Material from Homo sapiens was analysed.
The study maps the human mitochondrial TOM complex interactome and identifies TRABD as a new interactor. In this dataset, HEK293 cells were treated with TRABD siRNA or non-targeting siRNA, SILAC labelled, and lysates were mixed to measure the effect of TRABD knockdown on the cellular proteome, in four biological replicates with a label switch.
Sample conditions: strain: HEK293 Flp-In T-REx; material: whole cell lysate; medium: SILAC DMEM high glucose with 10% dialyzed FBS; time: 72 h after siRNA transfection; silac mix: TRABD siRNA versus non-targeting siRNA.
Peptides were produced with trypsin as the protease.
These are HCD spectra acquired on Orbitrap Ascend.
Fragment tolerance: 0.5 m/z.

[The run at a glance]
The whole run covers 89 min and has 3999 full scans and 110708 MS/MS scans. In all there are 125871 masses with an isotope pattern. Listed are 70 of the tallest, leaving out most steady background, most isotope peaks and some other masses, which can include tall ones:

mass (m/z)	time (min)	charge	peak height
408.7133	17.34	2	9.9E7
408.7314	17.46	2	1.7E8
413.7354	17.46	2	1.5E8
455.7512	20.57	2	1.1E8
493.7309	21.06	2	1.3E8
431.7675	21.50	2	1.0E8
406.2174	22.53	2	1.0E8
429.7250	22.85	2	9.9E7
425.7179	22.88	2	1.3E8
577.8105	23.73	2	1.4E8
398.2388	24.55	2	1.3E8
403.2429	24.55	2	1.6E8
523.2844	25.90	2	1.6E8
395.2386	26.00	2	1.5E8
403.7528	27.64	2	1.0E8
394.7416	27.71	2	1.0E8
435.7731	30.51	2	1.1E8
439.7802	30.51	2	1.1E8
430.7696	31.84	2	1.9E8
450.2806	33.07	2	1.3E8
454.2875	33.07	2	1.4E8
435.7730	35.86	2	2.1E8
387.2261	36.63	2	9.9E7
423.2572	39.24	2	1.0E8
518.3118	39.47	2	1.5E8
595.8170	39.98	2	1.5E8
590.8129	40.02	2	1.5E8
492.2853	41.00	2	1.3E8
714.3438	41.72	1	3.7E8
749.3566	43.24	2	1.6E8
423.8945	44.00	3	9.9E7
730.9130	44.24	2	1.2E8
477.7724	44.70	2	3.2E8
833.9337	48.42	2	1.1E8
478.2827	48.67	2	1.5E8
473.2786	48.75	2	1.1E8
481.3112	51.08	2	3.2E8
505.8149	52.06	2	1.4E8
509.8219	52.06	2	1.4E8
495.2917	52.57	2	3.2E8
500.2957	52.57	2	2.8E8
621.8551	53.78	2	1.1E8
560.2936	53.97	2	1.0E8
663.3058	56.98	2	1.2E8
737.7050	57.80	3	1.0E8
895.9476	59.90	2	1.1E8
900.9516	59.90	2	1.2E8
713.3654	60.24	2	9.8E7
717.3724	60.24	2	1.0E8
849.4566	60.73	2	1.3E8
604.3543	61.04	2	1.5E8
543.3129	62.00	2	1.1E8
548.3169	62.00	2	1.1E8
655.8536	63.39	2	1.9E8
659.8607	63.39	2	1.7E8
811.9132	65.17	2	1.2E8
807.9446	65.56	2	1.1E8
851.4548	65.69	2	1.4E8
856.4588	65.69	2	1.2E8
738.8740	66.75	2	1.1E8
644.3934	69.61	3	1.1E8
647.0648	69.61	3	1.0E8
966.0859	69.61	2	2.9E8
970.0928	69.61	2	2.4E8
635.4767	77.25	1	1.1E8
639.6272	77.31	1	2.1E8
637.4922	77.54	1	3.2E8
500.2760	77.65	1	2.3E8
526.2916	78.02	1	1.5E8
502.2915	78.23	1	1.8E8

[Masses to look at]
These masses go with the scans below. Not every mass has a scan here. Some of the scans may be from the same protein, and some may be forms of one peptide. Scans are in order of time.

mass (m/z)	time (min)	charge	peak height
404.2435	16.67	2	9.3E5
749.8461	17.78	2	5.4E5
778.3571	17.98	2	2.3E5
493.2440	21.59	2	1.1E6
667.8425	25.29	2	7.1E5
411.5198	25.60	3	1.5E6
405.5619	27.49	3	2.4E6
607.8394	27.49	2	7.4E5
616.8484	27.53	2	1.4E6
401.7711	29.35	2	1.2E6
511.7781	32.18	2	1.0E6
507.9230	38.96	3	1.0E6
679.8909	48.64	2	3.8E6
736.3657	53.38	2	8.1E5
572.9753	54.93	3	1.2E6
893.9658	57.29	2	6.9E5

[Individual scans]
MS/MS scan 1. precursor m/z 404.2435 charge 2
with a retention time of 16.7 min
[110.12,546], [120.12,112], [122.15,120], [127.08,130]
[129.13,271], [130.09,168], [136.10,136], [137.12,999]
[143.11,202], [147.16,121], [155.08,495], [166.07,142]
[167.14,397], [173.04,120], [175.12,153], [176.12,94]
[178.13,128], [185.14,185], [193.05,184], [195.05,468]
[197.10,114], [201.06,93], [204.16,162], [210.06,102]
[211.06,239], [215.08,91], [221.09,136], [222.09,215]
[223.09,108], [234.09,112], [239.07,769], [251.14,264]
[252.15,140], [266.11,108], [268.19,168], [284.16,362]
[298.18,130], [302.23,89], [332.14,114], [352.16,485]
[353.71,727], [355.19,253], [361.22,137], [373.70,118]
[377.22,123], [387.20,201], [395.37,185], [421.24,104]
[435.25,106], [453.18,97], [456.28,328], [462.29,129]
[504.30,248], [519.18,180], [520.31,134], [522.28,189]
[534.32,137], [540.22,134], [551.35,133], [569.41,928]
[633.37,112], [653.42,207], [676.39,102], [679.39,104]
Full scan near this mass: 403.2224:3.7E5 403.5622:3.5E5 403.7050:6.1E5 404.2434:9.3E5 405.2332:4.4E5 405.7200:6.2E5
First choice: THLTSLK(+8.01)
P(correct): 0.99
Matched peaks: 110.12 = imm(H) | 137.12 = y1-H2O | 155.08 = y1 | 211.06 = a2 | 221.09 = b2-H2O | 239.07 = b2 | 251.14 = y2-NH3 | 268.19 = y2 | 352.16 = b3 | 353.71 = y6²⁺ | 355.19 = y3 | 395.37 = prec-H2O²⁺ | 453.18 = b4 | 456.28 = y4 | 522.28 = b5-H2O | 540.22 = b5 | 551.35 = y5-H2O | 569.41 = y5 | 653.42 = b6

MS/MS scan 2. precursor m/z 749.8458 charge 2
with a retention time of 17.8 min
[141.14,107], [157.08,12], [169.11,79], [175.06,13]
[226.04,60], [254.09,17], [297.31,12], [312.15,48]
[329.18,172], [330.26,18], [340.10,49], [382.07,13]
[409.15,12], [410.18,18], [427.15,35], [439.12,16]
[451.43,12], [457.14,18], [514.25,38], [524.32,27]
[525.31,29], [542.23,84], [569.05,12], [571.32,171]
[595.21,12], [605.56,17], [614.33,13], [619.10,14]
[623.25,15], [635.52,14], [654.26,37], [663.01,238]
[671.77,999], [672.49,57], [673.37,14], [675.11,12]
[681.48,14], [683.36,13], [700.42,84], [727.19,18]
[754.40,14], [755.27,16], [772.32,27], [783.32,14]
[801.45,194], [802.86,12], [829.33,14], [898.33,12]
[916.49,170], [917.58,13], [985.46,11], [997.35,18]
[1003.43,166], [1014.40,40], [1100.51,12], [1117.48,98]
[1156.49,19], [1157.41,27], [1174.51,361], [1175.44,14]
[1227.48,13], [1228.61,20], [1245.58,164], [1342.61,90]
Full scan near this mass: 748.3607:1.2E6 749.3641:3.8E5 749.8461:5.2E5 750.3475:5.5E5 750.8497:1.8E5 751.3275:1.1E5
First choice: GVPAGNSDTEGGQPGR
P(correct): 0.99
Matched peaks: 226.04 = a3 | 312.15 = y3-NH3 | 329.18 = y3 | 514.25 = y5 | 571.32 = y6 | 663.01 = y14-H2O²⁺ | 671.77 = y14²⁺ | 700.42 = y7 | 801.45 = y8 | 916.49 = y9 | 917.58 = y9 M+1 | 1003.43 = y10 | 1014.40 = a12 | 1117.48 = y11 | 1157.41 = y12-NH3 | 1174.51 = y12 | 1175.44 = y12 M+1 | 1228.61 = y13-NH3 | 1245.58 = y13 | 1342.61 = y14

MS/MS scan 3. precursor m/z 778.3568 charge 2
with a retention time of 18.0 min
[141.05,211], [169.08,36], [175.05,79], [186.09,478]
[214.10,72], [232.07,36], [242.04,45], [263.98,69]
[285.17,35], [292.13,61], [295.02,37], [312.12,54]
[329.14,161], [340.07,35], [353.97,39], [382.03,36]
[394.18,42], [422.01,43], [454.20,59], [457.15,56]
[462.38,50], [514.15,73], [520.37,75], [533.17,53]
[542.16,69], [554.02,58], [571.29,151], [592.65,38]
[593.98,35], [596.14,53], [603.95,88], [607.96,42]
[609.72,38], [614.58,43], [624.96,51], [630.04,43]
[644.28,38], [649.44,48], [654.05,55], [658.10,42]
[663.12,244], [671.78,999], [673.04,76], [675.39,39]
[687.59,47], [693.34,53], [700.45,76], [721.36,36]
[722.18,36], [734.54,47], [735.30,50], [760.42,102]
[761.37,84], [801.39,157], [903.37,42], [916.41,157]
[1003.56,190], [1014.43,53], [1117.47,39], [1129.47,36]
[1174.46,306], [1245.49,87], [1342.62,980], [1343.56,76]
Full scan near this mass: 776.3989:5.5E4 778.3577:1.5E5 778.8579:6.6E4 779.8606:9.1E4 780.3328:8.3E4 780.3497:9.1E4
Relative to scan 2, the neutral mass is about 57.02 Da heavier. Shared peaks include scan 2's y8, y9, y10, y11, y12, y13, y14 and y14²⁺.
First choice: (+57.02)-GVPAGNSDTEGGQPGR
P(correct): 0.85
Matched peaks: 175.05 = y1 | 186.09 = a2 | 232.07 = y2 | 312.12 = y3-NH3 | 329.14 = y3 | 457.15 = y4 | 514.15 = y5 | 571.29 = y6 | 671.78 = y14²⁺ | 700.45 = y7 | 721.36 = y15²⁺ | 801.39 = y8 | 916.41 = y9 | 1003.56 = y10 | 1014.43 = a11 | 1117.47 = y11 | 1174.46 = y12 | 1245.49 = y13 | 1342.62 = y14 | 1343.56 = y14 M+1

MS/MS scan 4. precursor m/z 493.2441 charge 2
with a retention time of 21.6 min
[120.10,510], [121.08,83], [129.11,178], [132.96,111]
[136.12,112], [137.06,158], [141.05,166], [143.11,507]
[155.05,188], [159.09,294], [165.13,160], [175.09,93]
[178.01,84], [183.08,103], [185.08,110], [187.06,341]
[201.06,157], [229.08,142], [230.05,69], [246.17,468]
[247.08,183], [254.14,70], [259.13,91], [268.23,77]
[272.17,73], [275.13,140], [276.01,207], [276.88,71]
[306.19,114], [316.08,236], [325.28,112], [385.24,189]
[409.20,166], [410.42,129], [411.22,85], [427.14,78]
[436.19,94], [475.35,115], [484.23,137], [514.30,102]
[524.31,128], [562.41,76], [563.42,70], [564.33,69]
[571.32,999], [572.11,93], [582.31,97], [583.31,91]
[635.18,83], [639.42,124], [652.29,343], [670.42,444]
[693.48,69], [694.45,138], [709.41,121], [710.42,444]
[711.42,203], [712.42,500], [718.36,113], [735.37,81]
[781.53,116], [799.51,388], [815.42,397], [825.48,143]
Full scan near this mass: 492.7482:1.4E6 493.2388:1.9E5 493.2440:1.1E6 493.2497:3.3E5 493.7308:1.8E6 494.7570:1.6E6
First choice: GEEVGELSR(+10.01)
P(correct): 0.99
Matched peaks: 159.09 = a2 | 185.08 = y1 | 187.06 = b2 | 254.14 = y2-H2O | 272.17 = y2 | 316.08 = b3 | 385.24 = y3 | 484.23 = prec-H2O²⁺ | 514.30 = y4 | 571.32 = y5 | 670.42 = y6 | 799.51 = y7

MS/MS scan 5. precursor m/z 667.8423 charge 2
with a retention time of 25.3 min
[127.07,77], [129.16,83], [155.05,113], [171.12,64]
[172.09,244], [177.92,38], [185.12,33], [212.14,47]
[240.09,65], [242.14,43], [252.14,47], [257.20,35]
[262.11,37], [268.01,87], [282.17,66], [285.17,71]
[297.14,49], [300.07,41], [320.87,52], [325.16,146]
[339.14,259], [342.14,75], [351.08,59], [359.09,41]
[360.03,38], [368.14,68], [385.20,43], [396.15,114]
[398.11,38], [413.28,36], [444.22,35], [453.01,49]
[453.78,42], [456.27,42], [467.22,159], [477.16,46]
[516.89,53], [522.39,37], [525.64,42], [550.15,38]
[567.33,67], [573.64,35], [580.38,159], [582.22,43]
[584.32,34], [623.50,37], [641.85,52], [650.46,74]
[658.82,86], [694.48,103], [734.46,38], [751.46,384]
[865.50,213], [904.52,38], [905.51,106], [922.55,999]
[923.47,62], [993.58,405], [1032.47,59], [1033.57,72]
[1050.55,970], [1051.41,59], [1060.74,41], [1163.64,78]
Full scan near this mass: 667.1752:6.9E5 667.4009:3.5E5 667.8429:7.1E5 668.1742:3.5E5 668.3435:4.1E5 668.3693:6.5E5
First choice: GNLGAGNGNLQGPR(+10.01)
P(correct): 0.99
Matched peaks: 155.05 = b2-NH3 | 172.09 = b2 | 185.12 = y1 | 257.20 = a3 | 268.01 = b3-NH3 | 282.17 = y2 | 285.17 = b3 | 325.16 = b4-NH3 | 339.14 = y3 | 342.14 = b4 | 385.20 = a5 | 396.15 = b5-NH3 | 413.28 = b5 | 467.22 = y4 | 567.33 = b7-NH3 | 580.38 = y5 | 584.32 = b7 | 658.82 = prec-H2O²⁺ | 694.48 = y6 | 734.46 = y7-NH3 | 751.46 = y7 | 865.50 = y8 | 904.52 = y9-H2O | 905.51 = y9-NH3 | 922.55 = y9 | 923.47 = y9 M+1 | 993.58 = y10 | 1033.57 = y11-NH3 | 1050.55 = y11 | 1051.41 = y11 M+1 | 1163.64 = y12

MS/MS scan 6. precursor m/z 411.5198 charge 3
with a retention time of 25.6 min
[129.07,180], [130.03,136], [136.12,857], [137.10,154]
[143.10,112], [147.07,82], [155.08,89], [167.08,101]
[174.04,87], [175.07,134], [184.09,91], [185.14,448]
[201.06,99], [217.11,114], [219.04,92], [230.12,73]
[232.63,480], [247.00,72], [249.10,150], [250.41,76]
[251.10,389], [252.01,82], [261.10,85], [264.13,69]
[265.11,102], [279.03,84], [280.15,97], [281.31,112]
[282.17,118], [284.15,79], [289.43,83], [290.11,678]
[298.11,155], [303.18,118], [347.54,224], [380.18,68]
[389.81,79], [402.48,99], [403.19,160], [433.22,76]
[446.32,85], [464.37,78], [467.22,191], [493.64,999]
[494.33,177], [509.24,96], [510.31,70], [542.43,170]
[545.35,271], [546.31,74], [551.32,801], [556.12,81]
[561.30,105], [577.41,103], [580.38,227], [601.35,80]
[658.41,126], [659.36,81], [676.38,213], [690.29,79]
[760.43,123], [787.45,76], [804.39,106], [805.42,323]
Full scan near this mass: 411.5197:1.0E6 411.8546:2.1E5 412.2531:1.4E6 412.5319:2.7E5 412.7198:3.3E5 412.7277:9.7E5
First choice: MDYEDDR(+10.01)LR(+10.01)
P(correct): 0.99
Matched peaks: 136.12 = imm(Y) | 167.08 = y1-H2O | 185.14 = y1 | 219.04 = a2 | 232.63 = y3²⁺ or y5³⁺ | 247.00 = b2 | 290.11 = y4²⁺ | 298.11 = y2 | 347.54 = y5²⁺ | 446.32 = y3-H2O | 464.37 = y3 | 493.64 = y7²⁺ | 551.32 = y8²⁺

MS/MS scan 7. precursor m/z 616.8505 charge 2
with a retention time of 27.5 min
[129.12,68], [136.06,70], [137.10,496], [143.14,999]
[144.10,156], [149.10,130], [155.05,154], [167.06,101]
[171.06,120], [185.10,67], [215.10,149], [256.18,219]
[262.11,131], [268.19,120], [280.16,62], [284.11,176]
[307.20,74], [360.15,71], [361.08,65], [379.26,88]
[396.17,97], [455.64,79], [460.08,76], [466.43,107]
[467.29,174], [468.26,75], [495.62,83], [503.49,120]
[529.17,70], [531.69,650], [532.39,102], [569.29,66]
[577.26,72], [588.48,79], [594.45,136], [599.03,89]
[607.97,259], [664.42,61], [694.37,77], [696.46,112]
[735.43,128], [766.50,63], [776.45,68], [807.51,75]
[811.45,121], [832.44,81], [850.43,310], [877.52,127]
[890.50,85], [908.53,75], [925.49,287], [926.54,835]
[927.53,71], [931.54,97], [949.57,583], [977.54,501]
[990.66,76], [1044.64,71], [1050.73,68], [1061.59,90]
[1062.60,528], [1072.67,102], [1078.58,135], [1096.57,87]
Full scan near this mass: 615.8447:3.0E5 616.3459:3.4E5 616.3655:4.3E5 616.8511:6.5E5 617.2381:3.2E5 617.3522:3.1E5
First choice: GLLVDR(+10.01)PSETK(+8.01)
P(correct): 0.99
Matched peaks: 137.10 = y1-H2O | 143.14 = a2 | 155.05 = y1 | 171.06 = b2 | 256.18 = y2 or a3 | 284.11 = b3 | 466.43 = y8-H2O²⁺ | 531.69 = y9²⁺ | 569.29 = y5 | 588.48 = y10²⁺ | 607.97 = prec-H2O²⁺ | 664.42 = b6 | 735.43 = y6 | 832.44 = y7-H2O | 850.43 = y7 | 931.54 = y8-H2O | 949.57 = y8 | 977.54 = b9 | 1044.64 = y9-H2O | 1061.59 = b10-NH3 | 1062.60 = y9 | 1078.58 = b10

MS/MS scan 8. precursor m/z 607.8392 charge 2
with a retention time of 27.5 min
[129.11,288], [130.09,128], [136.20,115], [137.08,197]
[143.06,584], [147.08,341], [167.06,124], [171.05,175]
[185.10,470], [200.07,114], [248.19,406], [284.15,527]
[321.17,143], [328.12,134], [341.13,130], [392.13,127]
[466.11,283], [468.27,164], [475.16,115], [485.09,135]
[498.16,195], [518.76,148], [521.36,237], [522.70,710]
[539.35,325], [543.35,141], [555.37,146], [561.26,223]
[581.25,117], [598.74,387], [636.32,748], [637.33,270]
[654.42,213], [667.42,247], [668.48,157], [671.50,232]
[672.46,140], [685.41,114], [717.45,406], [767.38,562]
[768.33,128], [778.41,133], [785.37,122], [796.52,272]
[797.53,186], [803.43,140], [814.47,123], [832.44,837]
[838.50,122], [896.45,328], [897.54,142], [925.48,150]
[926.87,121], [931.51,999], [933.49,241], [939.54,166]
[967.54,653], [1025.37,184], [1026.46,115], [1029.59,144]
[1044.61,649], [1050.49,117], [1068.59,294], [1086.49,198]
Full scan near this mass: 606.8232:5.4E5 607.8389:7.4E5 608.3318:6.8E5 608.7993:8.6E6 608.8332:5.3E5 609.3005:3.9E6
Compared with scan 7, the neutral mass is about 18.02 Da lighter. Recurring here: scan 7's b2 and b3. Shifted by that mass, divided by the ion's charge: that scan's y6 to 717.45, y7 to 832.44, y8 to 931.51, y9 to 1044.61, y9²⁺ to 522.70.
First choice: GLLVDRPSETK
P(correct): 0.99
Matched peaks: 129.11 = y1-H2O | 143.06 = a2 | 147.08 = y1 | 171.05 = b2 | 248.19 = y2 | 284.15 = b3 | 522.70 = y9²⁺ | 543.35 = y5-H2O | 561.26 = y5 | 598.74 = prec-H2O²⁺ | 654.42 = b6 | 717.45 = y6 | 814.47 = y7-H2O | 832.44 = y7 | 838.50 = b8 | 931.51 = y8 | 939.54 = a9 | 967.54 = b9 | 1044.61 = y9 | 1050.49 = b10-H2O | 1068.59 = b10

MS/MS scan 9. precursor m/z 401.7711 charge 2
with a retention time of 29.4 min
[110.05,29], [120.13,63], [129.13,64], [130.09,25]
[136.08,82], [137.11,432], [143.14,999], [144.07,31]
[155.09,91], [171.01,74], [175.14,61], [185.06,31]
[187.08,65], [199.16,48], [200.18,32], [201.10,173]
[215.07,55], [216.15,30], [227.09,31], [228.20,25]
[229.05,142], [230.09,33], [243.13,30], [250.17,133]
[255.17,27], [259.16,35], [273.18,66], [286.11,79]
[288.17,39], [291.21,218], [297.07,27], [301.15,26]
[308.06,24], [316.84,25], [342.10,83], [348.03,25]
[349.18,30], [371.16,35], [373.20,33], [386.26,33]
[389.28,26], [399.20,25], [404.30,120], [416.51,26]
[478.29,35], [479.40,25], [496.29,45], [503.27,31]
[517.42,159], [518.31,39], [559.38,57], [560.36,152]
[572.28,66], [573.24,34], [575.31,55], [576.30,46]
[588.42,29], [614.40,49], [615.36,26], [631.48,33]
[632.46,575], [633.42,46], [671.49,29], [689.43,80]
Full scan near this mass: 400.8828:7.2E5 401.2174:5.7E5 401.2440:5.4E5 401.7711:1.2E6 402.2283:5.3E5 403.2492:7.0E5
First choice: GIDLLK(+8.01)K(+8.01)
P(correct): 0.99
Matched peaks: 137.11 = y1-H2O | 143.14 = a2 | 155.09 = y1 | 171.01 = b2 | 273.18 = y2-H2O | 286.11 = b3 | 291.21 = y2 | 386.26 = y3-H2O | 399.20 = b4 | 404.30 = y3 | 517.42 = y4 | 518.31 = y4 M+1 | 614.40 = y5-H2O | 632.46 = y5 | 633.42 = y5 M+1

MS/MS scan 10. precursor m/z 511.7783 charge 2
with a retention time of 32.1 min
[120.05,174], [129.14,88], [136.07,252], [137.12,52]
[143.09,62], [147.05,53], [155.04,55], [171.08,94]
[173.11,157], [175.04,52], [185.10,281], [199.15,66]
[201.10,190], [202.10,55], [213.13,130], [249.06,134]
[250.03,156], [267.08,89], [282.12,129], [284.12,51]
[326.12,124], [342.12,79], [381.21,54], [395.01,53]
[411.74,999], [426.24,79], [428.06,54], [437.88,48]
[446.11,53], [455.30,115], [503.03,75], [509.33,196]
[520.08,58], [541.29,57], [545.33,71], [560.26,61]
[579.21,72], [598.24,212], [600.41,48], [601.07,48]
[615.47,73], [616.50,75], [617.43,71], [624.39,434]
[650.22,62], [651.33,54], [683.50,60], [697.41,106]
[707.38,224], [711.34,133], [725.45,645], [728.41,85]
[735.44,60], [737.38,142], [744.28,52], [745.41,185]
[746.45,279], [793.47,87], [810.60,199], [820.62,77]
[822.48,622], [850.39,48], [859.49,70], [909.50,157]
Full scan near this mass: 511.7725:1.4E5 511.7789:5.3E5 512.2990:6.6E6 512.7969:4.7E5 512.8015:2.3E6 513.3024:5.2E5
First choice: LSPTDNLPR(+10.01)
P(correct): 0.99
Matched peaks: 173.11 = a2 | 185.10 = y1 | 201.10 = b2 | 282.12 = y2 | 381.21 = b4-H2O | 411.74 = y7²⁺ | 455.30 = y8²⁺ | 509.33 = y4 | 624.39 = y5 | 707.38 = y6-H2O | 725.45 = y6 | 822.48 = y7 | 909.50 = y8

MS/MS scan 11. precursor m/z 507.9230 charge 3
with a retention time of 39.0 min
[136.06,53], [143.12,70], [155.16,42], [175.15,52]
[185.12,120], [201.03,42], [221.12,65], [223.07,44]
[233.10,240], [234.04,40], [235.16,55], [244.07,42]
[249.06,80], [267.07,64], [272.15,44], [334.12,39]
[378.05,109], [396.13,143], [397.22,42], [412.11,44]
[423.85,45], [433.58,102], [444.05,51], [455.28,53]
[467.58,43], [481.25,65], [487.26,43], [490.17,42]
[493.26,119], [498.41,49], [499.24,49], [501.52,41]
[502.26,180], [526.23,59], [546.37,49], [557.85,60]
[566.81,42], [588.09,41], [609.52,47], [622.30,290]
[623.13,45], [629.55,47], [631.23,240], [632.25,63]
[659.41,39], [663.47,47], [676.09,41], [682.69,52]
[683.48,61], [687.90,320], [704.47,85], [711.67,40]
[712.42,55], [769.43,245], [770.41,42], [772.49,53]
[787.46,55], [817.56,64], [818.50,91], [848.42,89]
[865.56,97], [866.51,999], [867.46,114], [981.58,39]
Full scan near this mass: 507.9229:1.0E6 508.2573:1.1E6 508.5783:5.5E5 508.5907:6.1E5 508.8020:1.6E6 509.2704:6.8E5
First choice: FLEEHPGGEEVLR(+10.01)
P(correct): 0.99
Matched peaks: 185.12 = y1 | 233.10 = a2 | 433.58 = y8²⁺ | 493.26 = y9-H2O²⁺ | 526.23 = y4 | 566.81 = y10²⁺ | 622.30 = y11-H2O²⁺ | 631.23 = y11²⁺ | 687.90 = y12²⁺ | 712.42 = y6 | 769.43 = y7 | 770.41 = y7 M+1 | 848.42 = y8-H2O | 866.51 = y8

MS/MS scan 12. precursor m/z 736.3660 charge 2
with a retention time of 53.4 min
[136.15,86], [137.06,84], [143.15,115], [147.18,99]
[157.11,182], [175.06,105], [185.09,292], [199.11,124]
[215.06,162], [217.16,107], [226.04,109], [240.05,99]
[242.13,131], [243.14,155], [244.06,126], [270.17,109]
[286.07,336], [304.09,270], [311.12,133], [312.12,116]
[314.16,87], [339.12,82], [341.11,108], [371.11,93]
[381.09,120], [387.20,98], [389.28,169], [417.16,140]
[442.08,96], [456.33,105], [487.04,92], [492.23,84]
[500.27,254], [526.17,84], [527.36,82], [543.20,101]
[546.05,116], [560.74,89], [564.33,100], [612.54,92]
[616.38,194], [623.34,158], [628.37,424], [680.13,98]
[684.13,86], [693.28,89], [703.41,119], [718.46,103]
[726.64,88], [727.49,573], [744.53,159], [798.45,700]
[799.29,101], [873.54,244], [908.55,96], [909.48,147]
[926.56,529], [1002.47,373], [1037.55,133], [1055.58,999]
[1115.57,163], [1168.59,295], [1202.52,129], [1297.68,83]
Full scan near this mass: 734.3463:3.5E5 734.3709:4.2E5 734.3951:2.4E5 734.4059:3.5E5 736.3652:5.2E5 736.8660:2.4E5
First choice: SSEIEQAVQSLDR(+10.01)
P(correct): 0.99
Matched peaks: 147.18 = a2 | 157.11 = b2-H2O | 175.06 = b2 | 185.09 = y1 | 286.07 = b3-H2O | 304.09 = b3 | 389.28 = a4 | 417.16 = b4 | 500.27 = y4 | 628.37 = y5 | 798.45 = y7 | 799.29 = y7 M+1 | 909.48 = y8-NH3 | 926.56 = y8 | 1037.55 = y9-H2O | 1055.58 = y9 | 1168.59 = y10 | 1297.68 = y11

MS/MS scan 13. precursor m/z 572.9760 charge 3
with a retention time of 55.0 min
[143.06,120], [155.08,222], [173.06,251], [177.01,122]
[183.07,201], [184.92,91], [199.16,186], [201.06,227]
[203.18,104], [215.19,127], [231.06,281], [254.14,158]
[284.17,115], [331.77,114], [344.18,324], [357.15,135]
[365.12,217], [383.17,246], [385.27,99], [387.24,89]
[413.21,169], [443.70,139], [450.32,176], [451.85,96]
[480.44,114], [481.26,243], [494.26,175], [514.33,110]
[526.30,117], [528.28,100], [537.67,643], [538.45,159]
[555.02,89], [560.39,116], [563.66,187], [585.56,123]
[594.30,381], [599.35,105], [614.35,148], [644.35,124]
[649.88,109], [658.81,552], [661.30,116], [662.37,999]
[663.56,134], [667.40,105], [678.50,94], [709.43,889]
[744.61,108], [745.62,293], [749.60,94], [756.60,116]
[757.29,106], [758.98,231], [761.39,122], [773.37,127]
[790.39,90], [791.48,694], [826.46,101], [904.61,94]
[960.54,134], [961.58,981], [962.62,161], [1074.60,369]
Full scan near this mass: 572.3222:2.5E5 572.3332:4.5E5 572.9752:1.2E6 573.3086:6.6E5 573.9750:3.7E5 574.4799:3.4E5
First choice: EAVTEILGIEPDR(+10.01)EK(+8.01)
P(correct): 0.99
Matched peaks: 155.08 = y1 | 173.06 = a2 | 183.07 = b2-H2O | 201.06 = b2 | 284.17 = y2 | 331.77 = y5²⁺ | 383.17 = b4-H2O | 450.32 = y3 | 481.26 = y8²⁺ | 528.28 = b10²⁺ | 537.67 = y9²⁺ | 594.30 = y10²⁺ | 644.35 = y5-H2O | 658.81 = y11²⁺ | 662.37 = y5 | 663.56 = y5 M+1 | 709.43 = y12²⁺ | 758.98 = y13²⁺ | 791.48 = y6 | 904.61 = y7 | 961.58 = y8 | 962.62 = y8 M+1 | 1074.60 = y9

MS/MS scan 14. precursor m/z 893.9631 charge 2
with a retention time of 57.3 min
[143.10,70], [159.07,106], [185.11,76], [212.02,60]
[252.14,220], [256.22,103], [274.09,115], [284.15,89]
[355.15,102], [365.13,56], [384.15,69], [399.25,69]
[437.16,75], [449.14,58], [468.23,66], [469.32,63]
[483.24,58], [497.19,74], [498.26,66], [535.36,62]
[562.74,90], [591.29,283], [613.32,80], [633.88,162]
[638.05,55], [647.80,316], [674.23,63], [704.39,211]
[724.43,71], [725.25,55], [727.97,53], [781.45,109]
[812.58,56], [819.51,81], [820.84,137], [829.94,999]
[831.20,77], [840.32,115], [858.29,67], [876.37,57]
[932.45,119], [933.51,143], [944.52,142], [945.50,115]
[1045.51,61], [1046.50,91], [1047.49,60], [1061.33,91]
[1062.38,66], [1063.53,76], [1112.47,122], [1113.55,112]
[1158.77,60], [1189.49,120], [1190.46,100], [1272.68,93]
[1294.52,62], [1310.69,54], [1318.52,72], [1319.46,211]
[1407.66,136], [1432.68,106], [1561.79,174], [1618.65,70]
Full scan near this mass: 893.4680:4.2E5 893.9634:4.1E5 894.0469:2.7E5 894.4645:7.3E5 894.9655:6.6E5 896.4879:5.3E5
First choice: GAPPSSNIEDFHGLLPK(+8.01)
P(correct): 0.99
Matched peaks: 252.14 = y2 | 365.13 = y3 | 497.19 = b6 | 535.36 = y5 | 724.43 = b8 | 781.45 = y14²⁺ | 819.51 = y7 | 829.94 = y15²⁺ | 1045.51 = y9-H2O | 1046.50 = y9-NH3 | 1047.49 = y9-NH3 M+1 | 1063.53 = y9 | 1158.77 = y10-H2O | 1272.68 = y11-H2O | 1561.79 = y14

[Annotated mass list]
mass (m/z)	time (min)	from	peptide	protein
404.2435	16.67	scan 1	THLTSLK(+8.01)	TSN
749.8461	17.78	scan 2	GVPAGNSDTEGGQPGR	ACIN1
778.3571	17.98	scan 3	(+57.02)-GVPAGNSDTEGGQPGR	ACIN1
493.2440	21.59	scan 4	GEEVGELSR(+10.01)	CNP
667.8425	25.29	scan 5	GNLGAGNGNLQGPR(+10.01)	MATR3
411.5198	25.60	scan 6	MDYEDDR(+10.01)LR(+10.01)	MATR3
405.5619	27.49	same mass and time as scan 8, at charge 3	GLLVDRPSETK	ACIN1
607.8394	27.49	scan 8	GLLVDRPSETK	ACIN1
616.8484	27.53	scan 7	GLLVDR(+10.01)PSETK(+8.01)	ACIN1
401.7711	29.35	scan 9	GIDLLK(+8.01)K(+8.01)	MATR3 (or a close relative)
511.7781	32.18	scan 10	LSPTDNLPR(+10.01)	CNP
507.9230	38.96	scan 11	FLEEHPGGEEVLR(+10.01)	CYB5A
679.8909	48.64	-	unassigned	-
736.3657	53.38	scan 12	SSEIEQAVQSLDR(+10.01)	ARPC5L
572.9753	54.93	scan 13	EAVTEILGIEPDR(+10.01)EK(+8.01)	TSN
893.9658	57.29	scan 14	GAPPSSNIEDFHGLLPK(+8.01)	MATR3

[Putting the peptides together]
- Scans 1 and 13: 2 peptides of Translin (TSN, Q15631). These scans cover residues 70-76 and 117-131 of its 228 residues.
- Scans 2, 3, 7 and 8: 2 peptides of Apoptotic chromatin condensation inducer in the nucleus (ACIN1, Q9UKV3). These scans cover residues 832-847 and 1097-1107 of its 1341 residues.
- Scans 4 and 10: 2 peptides of 2',3'-cyclic-nucleotide 3'-phosphodiesterase (CNP, P09543). These scans cover residues 317-325 and 361-369 of its 421 residues.
- Scans 5, 6, 9 and 14: 4 peptides of Matrin-3 (MATR3, P43243). These scans cover residues 217-225, 271-287, 374-387 and 583-589 of its 847 residues. 1 of the peptides could also come from a close relative.